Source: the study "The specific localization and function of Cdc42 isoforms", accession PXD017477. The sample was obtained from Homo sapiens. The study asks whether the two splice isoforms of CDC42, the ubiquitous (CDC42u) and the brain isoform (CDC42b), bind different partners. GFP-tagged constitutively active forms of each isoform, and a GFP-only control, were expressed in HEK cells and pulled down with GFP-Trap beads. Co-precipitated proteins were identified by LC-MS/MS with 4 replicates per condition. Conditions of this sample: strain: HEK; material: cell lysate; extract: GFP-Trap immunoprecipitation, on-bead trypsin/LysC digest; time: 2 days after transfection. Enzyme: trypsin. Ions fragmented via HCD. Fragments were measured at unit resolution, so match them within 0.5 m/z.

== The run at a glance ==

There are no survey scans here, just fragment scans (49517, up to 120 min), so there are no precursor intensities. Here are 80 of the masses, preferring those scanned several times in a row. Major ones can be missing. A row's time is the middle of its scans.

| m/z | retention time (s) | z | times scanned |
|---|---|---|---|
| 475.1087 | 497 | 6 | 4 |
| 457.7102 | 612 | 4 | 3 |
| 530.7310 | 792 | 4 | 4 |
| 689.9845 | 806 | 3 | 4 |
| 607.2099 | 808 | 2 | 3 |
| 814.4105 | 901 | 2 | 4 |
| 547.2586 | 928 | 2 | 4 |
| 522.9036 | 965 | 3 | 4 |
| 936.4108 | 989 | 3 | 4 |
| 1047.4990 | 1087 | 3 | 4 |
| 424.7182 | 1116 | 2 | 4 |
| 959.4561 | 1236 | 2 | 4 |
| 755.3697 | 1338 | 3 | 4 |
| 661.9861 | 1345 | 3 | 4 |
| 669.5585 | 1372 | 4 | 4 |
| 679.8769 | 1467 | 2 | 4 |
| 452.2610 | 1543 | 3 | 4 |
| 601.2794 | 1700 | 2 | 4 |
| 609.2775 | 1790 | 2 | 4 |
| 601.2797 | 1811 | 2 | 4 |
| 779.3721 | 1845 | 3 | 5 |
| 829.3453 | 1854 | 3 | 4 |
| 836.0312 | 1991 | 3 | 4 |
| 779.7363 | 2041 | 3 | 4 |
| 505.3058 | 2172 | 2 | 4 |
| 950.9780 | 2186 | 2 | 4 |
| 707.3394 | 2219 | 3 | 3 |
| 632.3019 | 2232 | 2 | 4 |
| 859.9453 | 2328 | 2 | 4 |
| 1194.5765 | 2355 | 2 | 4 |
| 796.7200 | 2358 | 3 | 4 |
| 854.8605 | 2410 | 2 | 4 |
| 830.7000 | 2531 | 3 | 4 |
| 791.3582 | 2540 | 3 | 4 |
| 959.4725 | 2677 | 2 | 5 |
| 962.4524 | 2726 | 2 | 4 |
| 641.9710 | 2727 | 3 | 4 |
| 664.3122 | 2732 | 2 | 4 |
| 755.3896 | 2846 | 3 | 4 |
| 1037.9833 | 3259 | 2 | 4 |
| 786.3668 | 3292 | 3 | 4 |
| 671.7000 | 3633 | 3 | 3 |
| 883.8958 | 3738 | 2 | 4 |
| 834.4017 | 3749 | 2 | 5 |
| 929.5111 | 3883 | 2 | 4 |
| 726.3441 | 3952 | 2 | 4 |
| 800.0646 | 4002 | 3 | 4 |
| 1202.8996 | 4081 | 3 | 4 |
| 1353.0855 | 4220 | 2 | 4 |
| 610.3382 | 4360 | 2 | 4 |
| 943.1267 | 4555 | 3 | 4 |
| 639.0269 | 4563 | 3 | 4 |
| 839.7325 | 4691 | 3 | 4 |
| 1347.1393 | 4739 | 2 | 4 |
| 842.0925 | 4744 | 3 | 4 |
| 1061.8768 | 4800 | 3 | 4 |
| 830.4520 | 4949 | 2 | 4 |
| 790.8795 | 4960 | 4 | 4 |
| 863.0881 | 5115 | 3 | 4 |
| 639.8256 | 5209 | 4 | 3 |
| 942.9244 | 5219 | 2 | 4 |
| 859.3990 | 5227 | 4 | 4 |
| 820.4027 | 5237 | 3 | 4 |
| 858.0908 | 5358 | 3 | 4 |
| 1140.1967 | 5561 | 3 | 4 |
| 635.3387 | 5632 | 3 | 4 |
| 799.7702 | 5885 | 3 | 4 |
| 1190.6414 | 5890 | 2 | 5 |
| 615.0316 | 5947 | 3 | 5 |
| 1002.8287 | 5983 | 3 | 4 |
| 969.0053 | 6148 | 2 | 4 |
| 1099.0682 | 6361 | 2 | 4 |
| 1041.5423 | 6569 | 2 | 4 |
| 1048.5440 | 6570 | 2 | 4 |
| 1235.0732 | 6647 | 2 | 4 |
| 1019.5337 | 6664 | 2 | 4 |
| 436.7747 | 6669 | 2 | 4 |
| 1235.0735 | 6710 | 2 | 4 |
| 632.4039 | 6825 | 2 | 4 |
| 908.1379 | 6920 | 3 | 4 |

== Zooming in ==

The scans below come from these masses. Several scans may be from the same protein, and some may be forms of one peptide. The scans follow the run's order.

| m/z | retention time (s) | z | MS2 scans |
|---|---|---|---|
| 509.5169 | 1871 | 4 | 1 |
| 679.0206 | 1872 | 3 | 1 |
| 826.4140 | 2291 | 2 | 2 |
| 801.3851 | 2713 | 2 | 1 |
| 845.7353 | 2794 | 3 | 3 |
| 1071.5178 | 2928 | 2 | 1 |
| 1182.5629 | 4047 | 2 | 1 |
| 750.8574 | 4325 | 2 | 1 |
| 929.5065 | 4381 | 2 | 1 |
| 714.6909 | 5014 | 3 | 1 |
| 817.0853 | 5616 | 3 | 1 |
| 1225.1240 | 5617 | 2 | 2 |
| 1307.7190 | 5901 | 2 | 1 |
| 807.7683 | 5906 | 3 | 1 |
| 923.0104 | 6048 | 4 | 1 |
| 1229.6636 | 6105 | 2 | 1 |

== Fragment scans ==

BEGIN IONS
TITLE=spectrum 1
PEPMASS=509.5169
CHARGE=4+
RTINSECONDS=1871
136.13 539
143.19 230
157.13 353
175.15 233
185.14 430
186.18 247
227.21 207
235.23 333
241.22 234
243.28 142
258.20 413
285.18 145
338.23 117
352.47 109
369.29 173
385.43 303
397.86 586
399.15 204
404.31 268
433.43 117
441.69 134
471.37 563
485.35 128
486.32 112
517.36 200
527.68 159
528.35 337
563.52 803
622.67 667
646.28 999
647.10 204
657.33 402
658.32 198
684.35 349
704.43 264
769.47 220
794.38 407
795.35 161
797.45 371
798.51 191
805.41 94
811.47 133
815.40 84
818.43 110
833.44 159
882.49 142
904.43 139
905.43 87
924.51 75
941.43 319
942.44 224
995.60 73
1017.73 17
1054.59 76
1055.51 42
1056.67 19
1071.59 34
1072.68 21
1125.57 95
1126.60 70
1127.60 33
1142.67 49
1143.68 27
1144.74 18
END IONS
Peptide call: VAGREGNLIAIFHEEHSR - 0.99
Protein: Dynamin-binding protein (DNMBP, Q6XZF7)
Fragment matches: 143.19 (a2); 157.13 (y1-H2O); 175.15 (y1); 397.86 (y6^2); 399.15 (y3); 471.37 (y7^2); 485.35 (a5); 528.35 (y4); 563.52 (y9^2); 622.67 (y16^3); 646.28 (y17^3); 657.33 (y5); 658.32 (y5 isotope); 684.35 (b7); 769.47 (a8); 794.38 (y6); 795.35 (y6 isotope); 797.45 (b8); 798.51 (b8 isotope); 904.43 (y15^2); 941.43 (y7); 942.44 (y7 isotope); 1054.59 (y8); 1055.51 (y8 isotope); 1125.57 (y9); 1126.60 (y9 isotope)

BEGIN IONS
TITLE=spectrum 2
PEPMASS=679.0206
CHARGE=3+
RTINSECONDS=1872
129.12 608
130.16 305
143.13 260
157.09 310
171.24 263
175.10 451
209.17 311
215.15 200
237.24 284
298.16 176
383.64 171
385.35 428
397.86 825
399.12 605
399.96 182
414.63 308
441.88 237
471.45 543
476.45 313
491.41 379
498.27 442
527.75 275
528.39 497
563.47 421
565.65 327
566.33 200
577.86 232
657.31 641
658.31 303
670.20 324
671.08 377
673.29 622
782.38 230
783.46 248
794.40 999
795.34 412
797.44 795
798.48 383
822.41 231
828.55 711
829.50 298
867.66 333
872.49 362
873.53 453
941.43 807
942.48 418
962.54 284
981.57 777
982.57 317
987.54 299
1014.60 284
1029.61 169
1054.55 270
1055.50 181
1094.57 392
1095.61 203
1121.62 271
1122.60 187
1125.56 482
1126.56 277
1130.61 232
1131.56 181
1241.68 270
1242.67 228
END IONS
Same neutral mass as scan 1, in a different charge state and at about the same time. The peaks in common include scan 1's y5, y6, y6^2, y7, y7^2, y8, y9 and y9^2.
Peptide call: VAGREGNLIAIFHEEHSR - 0.99
Protein: Dynamin-binding protein (DNMBP, Q6XZF7)
Fragment matches: 143.13 (a2); 157.09 (y1-H2O); 171.24 (b2); 175.10 (y1); 397.86 (y6^2); 399.12 (y3 or b8^2); 471.45 (y7^2); 491.41 (b10^2); 527.75 (y8^2); 528.39 (y4); 563.47 (y9^2); 657.31 (y5); 658.31 (y5 isotope); 673.29 (p-H2O^3); 794.40 (y6); 795.34 (y6 isotope); 797.44 (b8); 798.48 (b8 isotope); 941.43 (y7); 942.48 (y7 isotope); 981.57 (b10); 982.57 (b10 isotope); 1054.55 (y8); 1055.50 (y8 isotope); 1094.57 (b11); 1095.61 (b11 isotope); 1125.56 (y9); 1126.56 (y9 isotope); 1241.68 (b12); 1242.67 (b12 isotope)

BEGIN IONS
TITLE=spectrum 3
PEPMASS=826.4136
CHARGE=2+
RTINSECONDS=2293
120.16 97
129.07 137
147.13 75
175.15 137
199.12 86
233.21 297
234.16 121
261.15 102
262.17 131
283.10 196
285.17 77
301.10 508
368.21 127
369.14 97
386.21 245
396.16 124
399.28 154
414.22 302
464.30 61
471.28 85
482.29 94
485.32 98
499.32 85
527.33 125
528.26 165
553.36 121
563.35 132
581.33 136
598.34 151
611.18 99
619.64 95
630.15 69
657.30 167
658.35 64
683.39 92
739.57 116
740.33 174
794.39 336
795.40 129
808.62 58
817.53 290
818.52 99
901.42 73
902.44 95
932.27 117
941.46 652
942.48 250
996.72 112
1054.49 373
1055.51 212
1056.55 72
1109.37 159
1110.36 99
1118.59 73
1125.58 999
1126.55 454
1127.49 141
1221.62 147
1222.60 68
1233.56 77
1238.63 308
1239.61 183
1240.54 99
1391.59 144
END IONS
Compared with scan 1, this peptide measures about 383.23 Da lighter. Shared peaks include scan 1's y3, y4, y5, y6, y7, y7^2, y8 and y9. Moved by the same mass: that scan's b7 to 301.10 (b3 here), b8 to 414.22 (b4 here).
Peptide call: EGNLIAIFHEEHSR - 0.99
Protein: Dynamin-binding protein (DNMBP, Q6XZF7)
Fragment matches: 120.16 (Imm-F); 175.15 (y1); 262.17 (y2); 283.10 (b3-H2O); 301.10 (b3); 386.21 (a4); 396.16 (b4-H2O); 399.28 (y3); 414.22 (b4); 471.28 (y7^2); 499.32 (a5); 527.33 (b5); 528.26 (y4); 581.33 (b6-NH3); 598.34 (b6); 657.30 (y5); 658.35 (y5 isotope); 683.39 (a7); 739.57 (b13^2); 794.39 (y6); 795.40 (y6 isotope); 817.53 (p-H2O^2); 941.46 (y7); 942.48 (y7 isotope); 1054.49 (y8); 1055.51 (y8 isotope); 1125.58 (y9); 1126.55 (y9 isotope); 1221.62 (y10-NH3); 1222.60 (y10-NH3 isotope); 1238.63 (y10); 1239.61 (y10 isotope)

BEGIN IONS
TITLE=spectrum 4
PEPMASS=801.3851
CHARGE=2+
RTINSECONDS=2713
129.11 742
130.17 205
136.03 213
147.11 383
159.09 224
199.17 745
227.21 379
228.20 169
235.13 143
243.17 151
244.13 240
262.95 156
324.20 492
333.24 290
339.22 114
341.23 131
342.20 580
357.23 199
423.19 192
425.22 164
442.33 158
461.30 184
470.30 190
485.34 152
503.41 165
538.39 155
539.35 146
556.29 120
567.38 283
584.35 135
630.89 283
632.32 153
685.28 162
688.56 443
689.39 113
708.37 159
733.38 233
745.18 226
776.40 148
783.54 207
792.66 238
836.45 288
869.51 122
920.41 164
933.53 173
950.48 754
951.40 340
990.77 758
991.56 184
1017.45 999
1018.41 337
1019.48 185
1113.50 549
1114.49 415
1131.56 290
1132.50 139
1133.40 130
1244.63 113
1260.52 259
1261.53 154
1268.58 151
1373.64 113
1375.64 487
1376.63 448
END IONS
Peptide call: LLDFYNCTERAEK - 0.90
Protein: Dynamin-binding protein (DNMBP, Q6XZF7)
Fragment matches: 129.11 (y1-H2O); 136.03 (Imm-Y); 147.11 (y1); 199.17 (a2); 227.21 (b2); 324.20 (b3-H2O); 342.20 (b3); 461.30 (a4); 485.34 (y4-H2O); 503.41 (y4); 630.89 (y10^2); 632.32 (y5); 688.56 (y11^2); 733.38 (y6); 792.66 (p-H2O^2); 836.45 (y7); 869.51 (b7); 950.48 (y8); 951.40 (y8 isotope); 1113.50 (y9); 1114.49 (y9 isotope); 1260.52 (y10); 1261.53 (y10 isotope); 1375.64 (y11); 1376.63 (y11 isotope)

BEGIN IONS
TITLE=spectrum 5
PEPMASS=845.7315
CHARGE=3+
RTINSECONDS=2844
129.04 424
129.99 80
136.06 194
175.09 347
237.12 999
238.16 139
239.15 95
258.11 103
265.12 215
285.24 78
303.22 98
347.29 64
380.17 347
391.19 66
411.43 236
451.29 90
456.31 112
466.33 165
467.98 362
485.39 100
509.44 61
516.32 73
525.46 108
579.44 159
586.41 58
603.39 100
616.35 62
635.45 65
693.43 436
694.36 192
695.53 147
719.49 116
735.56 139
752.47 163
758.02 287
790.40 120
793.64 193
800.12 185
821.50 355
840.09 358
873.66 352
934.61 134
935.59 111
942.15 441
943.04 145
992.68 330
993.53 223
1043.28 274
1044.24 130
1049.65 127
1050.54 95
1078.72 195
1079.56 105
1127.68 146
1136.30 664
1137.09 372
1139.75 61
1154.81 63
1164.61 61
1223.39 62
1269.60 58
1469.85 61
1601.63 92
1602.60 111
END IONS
Peptide call: TYDATTHFETTCDDIKNIYKR - 0.90
Protein: Rab GDP dissociation inhibitor beta (GDI2, P50395)
Fragment matches: 136.06 (Imm-Y); 175.09 (y1); 237.12 (a2); 265.12 (b2); 285.24 (y2-H2O); 303.22 (y2); 347.29 (y5^2); 380.17 (b3); 411.43 (y6^2); 451.29 (b4); 466.33 (y3); 467.98 (y7^2); 516.32 (y8-H2O^2); 525.46 (y8^2); 579.44 (y4); 693.43 (y5); 694.36 (y5 isotope); 719.49 (y18^3); 735.56 (y12^2); 758.02 (y19^3); 790.40 (b7); 800.12 (y13^2); 821.50 (y6); 840.09 (p-H2O^3); 873.66 (y14^2); 934.61 (y7); 942.15 (y15^2); 992.68 (y16^2); 1043.28 (y17^2); 1049.65 (y8); 1050.54 (y8 isotope); 1078.72 (y18^2); 1136.30 (y19^2); 1164.61 (y9); 1469.85 (y12); 1601.63 (b14); 1602.60 (b14 isotope)

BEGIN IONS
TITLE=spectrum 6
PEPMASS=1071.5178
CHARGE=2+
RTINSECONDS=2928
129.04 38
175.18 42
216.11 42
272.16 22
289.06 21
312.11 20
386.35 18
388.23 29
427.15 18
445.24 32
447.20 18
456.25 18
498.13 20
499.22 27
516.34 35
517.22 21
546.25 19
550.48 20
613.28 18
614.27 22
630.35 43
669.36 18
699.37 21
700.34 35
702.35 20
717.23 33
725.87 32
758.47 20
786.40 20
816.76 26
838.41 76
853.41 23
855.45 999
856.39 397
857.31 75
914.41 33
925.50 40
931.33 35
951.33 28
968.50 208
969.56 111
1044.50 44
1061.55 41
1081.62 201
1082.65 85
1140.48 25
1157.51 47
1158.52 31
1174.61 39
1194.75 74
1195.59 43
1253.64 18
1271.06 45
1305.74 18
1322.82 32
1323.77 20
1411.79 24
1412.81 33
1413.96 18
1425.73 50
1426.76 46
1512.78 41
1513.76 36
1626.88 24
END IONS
Peptide call: NTNDANSCQIIIPQNQVNR - 0.90
Protein: Rab GDP dissociation inhibitor beta (GDI2, P50395) (or a close relative)
Fragment matches: 175.18 (y1); 216.11 (b2); 272.16 (y2-NH3); 289.06 (y2); 312.11 (b3-H2O); 388.23 (y3); 427.15 (b4-H2O); 445.24 (b4); 499.22 (b5-NH3); 516.34 (y4); 699.37 (b7-H2O); 700.34 (b7-NH3); 717.23 (b7); 758.47 (y6); 838.41 (y7-NH3); 855.45 (y7); 856.39 (y7 isotope); 931.33 (b9-NH3); 968.50 (y8); 969.56 (y8 isotope); 1044.50 (b10-NH3); 1061.55 (b10); 1081.62 (y9); 1082.65 (y9 isotope); 1157.51 (b11-NH3); 1158.52 (b11-NH3 isotope); 1174.61 (b11); 1194.75 (y10); 1195.59 (y10 isotope); 1305.74 (y11-NH3); 1322.82 (y11); 1323.77 (y11 isotope); 1425.73 (y12); 1426.76 (y12 isotope)

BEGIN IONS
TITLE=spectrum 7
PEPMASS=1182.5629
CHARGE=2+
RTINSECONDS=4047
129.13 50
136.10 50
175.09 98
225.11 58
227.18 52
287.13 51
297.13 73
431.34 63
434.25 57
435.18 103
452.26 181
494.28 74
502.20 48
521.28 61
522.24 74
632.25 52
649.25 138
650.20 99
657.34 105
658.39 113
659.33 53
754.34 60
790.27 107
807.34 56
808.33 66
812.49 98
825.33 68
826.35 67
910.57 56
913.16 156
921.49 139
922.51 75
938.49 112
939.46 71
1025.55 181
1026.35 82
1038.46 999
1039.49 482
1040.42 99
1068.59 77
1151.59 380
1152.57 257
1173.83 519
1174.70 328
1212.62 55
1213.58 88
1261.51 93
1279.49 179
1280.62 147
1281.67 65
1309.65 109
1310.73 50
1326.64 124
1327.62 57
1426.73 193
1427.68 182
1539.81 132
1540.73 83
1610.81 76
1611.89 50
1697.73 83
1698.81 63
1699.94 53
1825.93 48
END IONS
Peptide call: QWHSQSALFQIPEYSMGQAR - 0.99
Protein: Dynamin-binding protein (DNMBP, Q6XZF7)
Fragment matches: 136.10 (Imm-Y); 175.09 (y1); 287.13 (a2); 297.13 (b2-H2O); 431.34 (y4); 434.25 (b3-H2O); 435.18 (b3-NH3); 452.26 (b3); 521.28 (b4-H2O); 522.24 (b4-NH3); 632.25 (y6-NH3); 649.25 (y6 or b5-H2O); 754.34 (b6); 807.34 (b7-H2O); 808.33 (b7-NH3); 812.49 (y7); 825.33 (b7); 910.57 (a8); 921.49 (b8-NH3); 922.51 (b8-NH3 isotope); 938.49 (b8); 939.46 (b8 isotope); 1025.55 (y18^2); 1038.46 (y9); 1039.49 (y9 isotope); 1068.59 (b9-NH3); 1151.59 (y10); 1152.57 (y10 isotope); 1173.83 (p-H2O^2); 1213.58 (b10); 1279.49 (y11); 1280.62 (y11 isotope); 1309.65 (b11-NH3); 1310.73 (b11-NH3 isotope); 1326.64 (b11); 1327.62 (b11 isotope); 1426.73 (y12); 1427.68 (y12 isotope); 1539.81 (y13); 1540.73 (y13 isotope); 1610.81 (y14); 1611.89 (y14 isotope); 1697.73 (y15 or b14-H2O); 1825.93 (y16)

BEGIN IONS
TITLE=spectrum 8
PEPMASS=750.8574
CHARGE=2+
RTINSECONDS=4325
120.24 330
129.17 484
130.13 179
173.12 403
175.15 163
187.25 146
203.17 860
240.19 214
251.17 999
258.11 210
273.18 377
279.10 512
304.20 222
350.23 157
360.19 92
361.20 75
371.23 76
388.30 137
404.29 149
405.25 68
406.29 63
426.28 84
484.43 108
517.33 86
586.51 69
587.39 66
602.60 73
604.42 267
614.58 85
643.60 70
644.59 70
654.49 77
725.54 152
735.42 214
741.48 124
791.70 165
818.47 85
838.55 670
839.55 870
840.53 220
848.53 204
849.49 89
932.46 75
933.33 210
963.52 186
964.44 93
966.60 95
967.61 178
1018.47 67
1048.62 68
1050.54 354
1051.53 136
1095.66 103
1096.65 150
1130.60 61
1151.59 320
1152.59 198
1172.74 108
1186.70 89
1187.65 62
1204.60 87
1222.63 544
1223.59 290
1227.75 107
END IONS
Peptide call: FMATSDLMSELQK - 0.99
Protein: Cullin-associated NEDD8-dissociated protein 2 (CAND2, O75155)
Fragment matches: 129.17 (y1-H2O); 251.17 (a2); 258.11 (y2-NH3); 279.10 (b2); 350.23 (b3); 371.23 (y3-NH3); 388.30 (y3); 517.33 (y4); 604.42 (y5); 735.42 (y6); 848.53 (y7); 849.49 (y7 isotope); 963.52 (y8); 964.44 (y8 isotope); 1050.54 (y9); 1051.53 (y9 isotope); 1151.59 (y10); 1152.59 (y10 isotope); 1204.60 (y11-H2O); 1222.63 (y11); 1223.59 (y11 isotope)

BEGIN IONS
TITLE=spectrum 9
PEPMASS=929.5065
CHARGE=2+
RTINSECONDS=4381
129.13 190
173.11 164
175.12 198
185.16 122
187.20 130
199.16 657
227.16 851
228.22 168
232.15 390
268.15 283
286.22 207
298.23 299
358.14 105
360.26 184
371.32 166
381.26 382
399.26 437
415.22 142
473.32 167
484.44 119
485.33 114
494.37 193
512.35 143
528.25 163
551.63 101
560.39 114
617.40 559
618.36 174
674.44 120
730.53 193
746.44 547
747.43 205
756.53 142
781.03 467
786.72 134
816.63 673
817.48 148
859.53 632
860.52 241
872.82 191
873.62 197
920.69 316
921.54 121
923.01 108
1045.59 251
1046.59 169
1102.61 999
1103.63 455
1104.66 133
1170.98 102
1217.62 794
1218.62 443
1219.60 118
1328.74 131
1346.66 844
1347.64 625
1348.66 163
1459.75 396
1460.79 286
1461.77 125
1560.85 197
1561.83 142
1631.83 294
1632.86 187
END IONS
Peptide call: ILATLEDGWLEGSLKGR - 0.99
Protein: Dynamin-binding protein (DNMBP, Q6XZF7)
Fragment matches: 175.12 (y1); 199.16 (a2); 227.16 (b2); 232.15 (y2); 298.23 (b3); 360.26 (y3); 371.32 (a4); 381.26 (b4-H2O); 399.26 (b4); 473.32 (y4); 484.44 (a5); 494.37 (b5-H2O); 512.35 (b5); 560.39 (y5); 617.40 (y6); 618.36 (y6 isotope); 730.53 (y13^2); 746.44 (y7); 747.43 (y7 isotope); 756.53 (b7); 781.03 (y14^2); 816.63 (y15^2); 859.53 (y8); 860.52 (y8 isotope); 920.69 (p-H2O^2); 1045.59 (y9); 1046.59 (y9 isotope); 1102.61 (y10); 1103.63 (y10 isotope); 1217.62 (y11); 1218.62 (y11 isotope); 1328.74 (y12-H2O); 1346.66 (y12); 1347.64 (y12 isotope); 1459.75 (y13); 1460.79 (y13 isotope); 1560.85 (y14); 1561.83 (y14 isotope); 1631.83 (y15); 1632.86 (y15 isotope)

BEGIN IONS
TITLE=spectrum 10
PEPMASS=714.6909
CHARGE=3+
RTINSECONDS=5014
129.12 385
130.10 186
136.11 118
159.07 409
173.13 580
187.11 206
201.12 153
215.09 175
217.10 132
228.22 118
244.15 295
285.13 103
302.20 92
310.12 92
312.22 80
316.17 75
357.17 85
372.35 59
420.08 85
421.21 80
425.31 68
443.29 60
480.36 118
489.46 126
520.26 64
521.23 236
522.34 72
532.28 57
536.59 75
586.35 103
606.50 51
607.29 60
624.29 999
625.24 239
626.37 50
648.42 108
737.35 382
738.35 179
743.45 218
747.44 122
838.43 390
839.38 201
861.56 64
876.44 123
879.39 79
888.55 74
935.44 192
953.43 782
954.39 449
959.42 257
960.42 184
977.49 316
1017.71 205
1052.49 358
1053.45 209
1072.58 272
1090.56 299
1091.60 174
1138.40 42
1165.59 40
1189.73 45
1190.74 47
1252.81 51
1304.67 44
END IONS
Peptide call: VKEYQVETIVDTLCTNMR - 0.90
Protein: Cullin-associated NEDD8-dissociated protein 2 (CAND2, O75155)
Fragment matches: 136.11 (Imm-Y); 228.22 (b2); 357.17 (b3); 420.08 (y3 or y7^2); 489.46 (b8^2); 520.26 (b4); 521.23 (y4); 522.34 (y4 isotope); 586.35 (b10-H2O^2); 607.29 (y5-NH3); 624.29 (y5); 625.24 (y5 isotope); 648.42 (b5); 737.35 (y6); 738.35 (y6 isotope); 747.44 (b6); 838.43 (y7); 839.38 (y7 isotope); 876.44 (b7); 935.44 (y8-H2O); 953.43 (y8); 954.39 (y8 isotope); 959.42 (b8-H2O); 960.42 (b8-H2O isotope); 977.49 (b8); 1052.49 (y9); 1053.45 (y9 isotope); 1072.58 (b9-H2O); 1090.56 (b9); 1091.60 (b9 isotope); 1165.59 (y10); 1189.73 (b10); 1304.67 (b11)

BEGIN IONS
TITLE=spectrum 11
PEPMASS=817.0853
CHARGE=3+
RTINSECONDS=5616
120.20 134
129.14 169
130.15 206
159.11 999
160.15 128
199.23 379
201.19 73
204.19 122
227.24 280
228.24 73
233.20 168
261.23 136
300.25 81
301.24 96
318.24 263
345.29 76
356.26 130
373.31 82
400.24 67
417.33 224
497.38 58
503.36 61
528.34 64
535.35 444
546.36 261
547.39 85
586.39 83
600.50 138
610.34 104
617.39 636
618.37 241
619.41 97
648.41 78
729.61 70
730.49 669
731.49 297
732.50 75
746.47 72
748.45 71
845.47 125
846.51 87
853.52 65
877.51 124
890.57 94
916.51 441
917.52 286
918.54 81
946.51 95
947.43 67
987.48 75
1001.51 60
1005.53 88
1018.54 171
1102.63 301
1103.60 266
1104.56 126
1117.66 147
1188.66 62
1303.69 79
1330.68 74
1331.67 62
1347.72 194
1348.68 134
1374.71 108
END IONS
Peptide call: ILEFKDVTGNTEWWLAEVNGK - 0.99
Protein: Dynamin-binding protein (DNMBP, Q6XZF7)
Fragment matches: 120.20 (Imm-F); 129.14 (y1-H2O); 130.15 (y1-NH3); 159.11 (Imm-W); 199.23 (a2); 204.19 (y2); 227.24 (b2); 300.25 (y3-H2O); 301.24 (y3-NH3); 318.24 (y3); 356.26 (b3); 400.24 (y4-NH3); 417.33 (y4); 503.36 (b4); 528.34 (y5-H2O); 546.36 (y5); 547.39 (y5 isotope); 617.39 (y6); 618.37 (y6 isotope); 730.49 (y7); 731.49 (y7 isotope); 746.47 (b6); 845.47 (b7); 846.51 (b7 isotope); 916.51 (y8); 917.52 (y8 isotope); 946.51 (b8); 947.43 (b8 isotope); 1102.63 (y9); 1103.60 (y9 isotope); 1117.66 (b10); 1330.68 (b12-NH3); 1331.67 (b12-NH3 isotope); 1347.72 (b12); 1348.68 (b12 isotope)

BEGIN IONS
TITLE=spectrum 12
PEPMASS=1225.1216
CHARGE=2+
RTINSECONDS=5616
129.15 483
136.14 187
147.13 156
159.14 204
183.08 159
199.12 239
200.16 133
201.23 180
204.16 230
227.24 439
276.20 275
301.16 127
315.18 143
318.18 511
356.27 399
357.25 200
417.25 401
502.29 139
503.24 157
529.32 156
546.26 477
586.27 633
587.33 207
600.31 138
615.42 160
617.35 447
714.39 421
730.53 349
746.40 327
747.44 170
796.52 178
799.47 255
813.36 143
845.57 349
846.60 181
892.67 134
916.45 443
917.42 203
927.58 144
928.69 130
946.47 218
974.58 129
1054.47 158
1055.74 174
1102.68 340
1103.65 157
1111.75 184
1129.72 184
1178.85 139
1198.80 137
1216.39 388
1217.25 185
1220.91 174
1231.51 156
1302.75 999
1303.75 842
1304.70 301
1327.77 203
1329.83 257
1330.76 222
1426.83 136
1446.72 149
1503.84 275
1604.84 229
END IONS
The same neutral mass as scan 11, at another charge and at about the same time. The peaks in common include scan 11's y2, y3, y4, y5, y6, y7, y8 and y9.
Peptide call: ILEFKDVTGNTEWWLAEVNGK - 0.99
Protein: Dynamin-binding protein (DNMBP, Q6XZF7)
Fragment matches: 129.15 (y1-H2O); 147.13 (y1); 159.14 (Imm-W); 199.12 (a2); 204.16 (y2); 227.24 (b2); 301.16 (y3-NH3); 318.18 (y3); 356.27 (b3); 417.25 (y4); 503.24 (b4); 529.32 (y5-NH3); 546.26 (y5); 600.31 (y6-NH3); 617.35 (y6); 730.53 (y7); 746.40 (b6); 747.44 (b6 isotope); 845.57 (b7); 846.60 (b7 isotope); 916.45 (y8); 917.42 (y8 isotope); 946.47 (b8); 1102.68 (y9); 1103.65 (y9 isotope); 1216.39 (p-H2O^2); 1231.51 (y10); 1446.72 (y12); 1503.84 (y13); 1604.84 (y14)

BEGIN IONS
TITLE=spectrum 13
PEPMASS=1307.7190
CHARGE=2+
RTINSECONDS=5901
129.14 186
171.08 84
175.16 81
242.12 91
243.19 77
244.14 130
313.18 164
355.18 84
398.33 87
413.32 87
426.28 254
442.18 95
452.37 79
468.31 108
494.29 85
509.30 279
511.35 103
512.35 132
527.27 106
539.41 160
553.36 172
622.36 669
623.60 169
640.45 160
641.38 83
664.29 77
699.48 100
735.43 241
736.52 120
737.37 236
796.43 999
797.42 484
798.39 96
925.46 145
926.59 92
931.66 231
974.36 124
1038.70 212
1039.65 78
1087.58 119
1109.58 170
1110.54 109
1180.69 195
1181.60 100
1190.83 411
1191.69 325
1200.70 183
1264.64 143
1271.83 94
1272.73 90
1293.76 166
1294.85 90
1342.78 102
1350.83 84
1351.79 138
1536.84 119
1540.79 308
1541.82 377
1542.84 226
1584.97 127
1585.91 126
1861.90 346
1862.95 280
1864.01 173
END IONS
Peptide call: AVAALLTIPEVGKSPIMADFSSQIR - 0.99
Protein: Cullin-associated NEDD8-dissociated protein 2 (CAND2, O75155)
Fragment matches: 171.08 (b2); 175.16 (y1); 242.12 (b3); 313.18 (b4); 398.33 (a5 or y3-H2O); 426.28 (b5); 511.35 (a6); 539.41 (b6); 622.36 (b7-H2O); 640.45 (b7); 641.38 (b7 isotope); 735.43 (b8-H2O); 736.52 (b8-H2O isotope); 737.37 (y6); 931.66 (y17^2); 1038.70 (y19^2); 1264.64 (y11); 1350.83 (b14); 1351.79 (y12); 1536.84 (y14); 1861.90 (y17); 1862.95 (y17 isotope)

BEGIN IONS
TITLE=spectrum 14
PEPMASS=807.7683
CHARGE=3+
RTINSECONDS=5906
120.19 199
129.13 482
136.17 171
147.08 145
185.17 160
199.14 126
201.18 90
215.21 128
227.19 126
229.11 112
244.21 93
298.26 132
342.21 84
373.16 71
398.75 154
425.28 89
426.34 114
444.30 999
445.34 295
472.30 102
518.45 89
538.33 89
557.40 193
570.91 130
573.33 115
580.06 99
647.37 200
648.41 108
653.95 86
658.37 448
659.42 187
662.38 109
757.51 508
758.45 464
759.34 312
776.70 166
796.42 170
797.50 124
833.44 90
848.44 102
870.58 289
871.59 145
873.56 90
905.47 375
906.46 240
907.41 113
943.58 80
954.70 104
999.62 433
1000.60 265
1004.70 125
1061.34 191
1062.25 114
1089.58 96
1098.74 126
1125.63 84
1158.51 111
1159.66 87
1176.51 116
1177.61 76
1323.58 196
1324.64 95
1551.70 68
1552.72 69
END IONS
Peptide call: KEDVTGQFPSSFVEIVTIPSLK - 0.99
Protein: Dynamin-binding protein (DNMBP, Q6XZF7)
Fragment matches: 120.19 (Imm-F); 129.13 (y1-H2O); 147.08 (y1); 373.16 (b3); 426.34 (y4-H2O); 444.30 (y4); 445.34 (y4 isotope); 472.30 (b4); 557.40 (y5); 573.33 (b5); 658.37 (y6); 659.42 (y6 isotope); 662.38 (b12^2); 757.51 (y7); 776.70 (b14^2); 870.58 (y8); 871.59 (y8 isotope); 873.56 (b16-H2O^2); 905.47 (b8); 906.46 (b8 isotope); 999.62 (y9); 1000.60 (y9 isotope); 1089.58 (b10); 1098.74 (y10); 1176.51 (b11); 1177.61 (b11 isotope); 1323.58 (b12); 1324.64 (b12 isotope); 1551.70 (b14); 1552.72 (b14 isotope)

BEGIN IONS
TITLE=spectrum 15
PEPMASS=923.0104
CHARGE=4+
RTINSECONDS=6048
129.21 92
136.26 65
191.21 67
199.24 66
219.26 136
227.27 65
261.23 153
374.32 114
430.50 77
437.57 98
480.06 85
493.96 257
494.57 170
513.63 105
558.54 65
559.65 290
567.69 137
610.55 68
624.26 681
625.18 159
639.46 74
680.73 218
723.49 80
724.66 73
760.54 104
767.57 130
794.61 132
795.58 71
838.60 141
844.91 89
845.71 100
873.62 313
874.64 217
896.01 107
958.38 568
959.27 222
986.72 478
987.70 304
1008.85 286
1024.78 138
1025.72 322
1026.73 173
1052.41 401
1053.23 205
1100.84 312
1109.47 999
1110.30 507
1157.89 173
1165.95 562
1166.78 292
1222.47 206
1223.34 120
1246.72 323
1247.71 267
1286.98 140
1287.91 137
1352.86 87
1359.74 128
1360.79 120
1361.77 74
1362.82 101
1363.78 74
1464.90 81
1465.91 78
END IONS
Peptide call: VMRYPLLLMELLNSTPESHPDKVPLTNAVLAVK - 0.90
Protein: Dynamin-binding protein (DNMBP, Q6XZF7)
Fragment matches: 129.21 (y1-H2O); 136.26 (Imm-Y); 430.50 (y4); 437.57 (b7^2); 493.96 (b8^2); 513.63 (y10^2); 559.65 (b9^2); 624.26 (b10^2); 639.46 (y18^3); 680.73 (b11^2); 760.54 (b6); 844.91 (y16^2); 873.62 (b7); 874.64 (b7 isotope); 958.38 (y18^2); 986.72 (b8); 987.70 (b8 isotope); 1008.85 (y19^2); 1025.72 (y10); 1026.73 (y10 isotope); 1052.41 (y20^2); 1109.47 (y21^2); 1165.95 (y22^2); 1222.47 (y23^2); 1246.72 (b10); 1247.71 (b10 isotope); 1286.98 (y24^2); 1359.74 (b11); 1360.79 (b11 isotope); 1464.90 (y14); 1465.91 (y14 isotope)

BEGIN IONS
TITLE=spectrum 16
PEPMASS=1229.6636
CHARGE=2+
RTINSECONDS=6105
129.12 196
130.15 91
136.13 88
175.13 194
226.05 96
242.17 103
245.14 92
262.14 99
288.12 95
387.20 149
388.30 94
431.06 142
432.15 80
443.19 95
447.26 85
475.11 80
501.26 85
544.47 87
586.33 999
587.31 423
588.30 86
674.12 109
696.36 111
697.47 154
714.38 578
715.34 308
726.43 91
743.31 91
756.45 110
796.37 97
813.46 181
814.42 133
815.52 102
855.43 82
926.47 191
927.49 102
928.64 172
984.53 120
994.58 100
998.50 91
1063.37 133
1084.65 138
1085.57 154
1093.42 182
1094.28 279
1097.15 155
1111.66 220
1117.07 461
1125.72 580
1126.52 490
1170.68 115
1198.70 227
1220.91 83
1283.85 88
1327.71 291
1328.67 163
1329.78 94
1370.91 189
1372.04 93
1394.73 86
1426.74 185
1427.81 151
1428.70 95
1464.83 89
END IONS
Peptide call: NFNAAQDLDVSLLEGDLVGVIKK - 0.90
Protein: Dynamin-binding protein (DNMBP, Q6XZF7)
Fragment matches: 129.12 (y1-H2O); 245.14 (b2-NH3); 262.14 (b2); 447.26 (b4); 501.26 (b5-NH3); 544.47 (y5); 586.33 (y11^2); 743.31 (b7-H2O); 756.45 (y7); 928.64 (y9); 1170.68 (y11); 1220.91 (p-H2O^2); 1283.85 (y12); 1370.91 (y13); 1372.04 (y13 isotope)

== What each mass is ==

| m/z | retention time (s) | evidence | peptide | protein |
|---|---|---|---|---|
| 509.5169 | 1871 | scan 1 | VAGREGNLIAIFHEEHSR | DNMBP |
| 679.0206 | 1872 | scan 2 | VAGREGNLIAIFHEEHSR | DNMBP |
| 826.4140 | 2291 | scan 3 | EGNLIAIFHEEHSR | DNMBP |
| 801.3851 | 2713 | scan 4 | LLDFYNCTERAEK | DNMBP |
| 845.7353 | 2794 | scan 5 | TYDATTHFETTCDDIKNIYKR | GDI2 |
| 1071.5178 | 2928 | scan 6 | NTNDANSCQIIIPQNQVNR | GDI2 (or a close relative) |
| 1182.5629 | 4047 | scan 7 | QWHSQSALFQIPEYSMGQAR | DNMBP |
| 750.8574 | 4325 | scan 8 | FMATSDLMSELQK | CAND2 |
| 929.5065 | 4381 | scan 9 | ILATLEDGWLEGSLKGR | DNMBP |
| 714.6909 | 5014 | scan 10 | VKEYQVETIVDTLCTNMR | CAND2 |
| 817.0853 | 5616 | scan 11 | ILEFKDVTGNTEWWLAEVNGK | DNMBP |
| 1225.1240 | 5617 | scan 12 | ILEFKDVTGNTEWWLAEVNGK | DNMBP |
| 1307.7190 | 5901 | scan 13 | AVAALLTIPEVGKSPIMADFSSQIR | CAND2 |
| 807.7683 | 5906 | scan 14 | KEDVTGQFPSSFVEIVTIPSLK | DNMBP |
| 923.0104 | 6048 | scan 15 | VMRYPLLLMELLNSTPESHPDKVPLTNAVLAVK | DNMBP |
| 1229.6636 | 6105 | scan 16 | NFNAAQDLDVSLLEGDLVGVIKK | DNMBP |

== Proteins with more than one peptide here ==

- Scans 1, 2, 3, 4, 7, 9, 11, 12, 14, 15 and 16: 9 peptides of Dynamin-binding protein (DNMBP, Q6XZF7). These scans cover residues 44-65, 132-151, 272-288, 926-958, 1128-1140, 1210-1227, 1295-1317 and 1542-1562 of its 1577 residues.
- Scans 5 and 6: 2 peptides of Rab GDP dissociation inhibitor beta (GDI2, P50395). These scans cover residues 310-328 and 403-423 of its 445 residues. 1 of the peptides could also come from a close relative.
- Scans 8, 10 and 13: 3 peptides of Cullin-associated NEDD8-dissociated protein 2 (CAND2, O75155). These scans cover residues 24-36, 79-96 and 1184-1208 of its 1236 residues.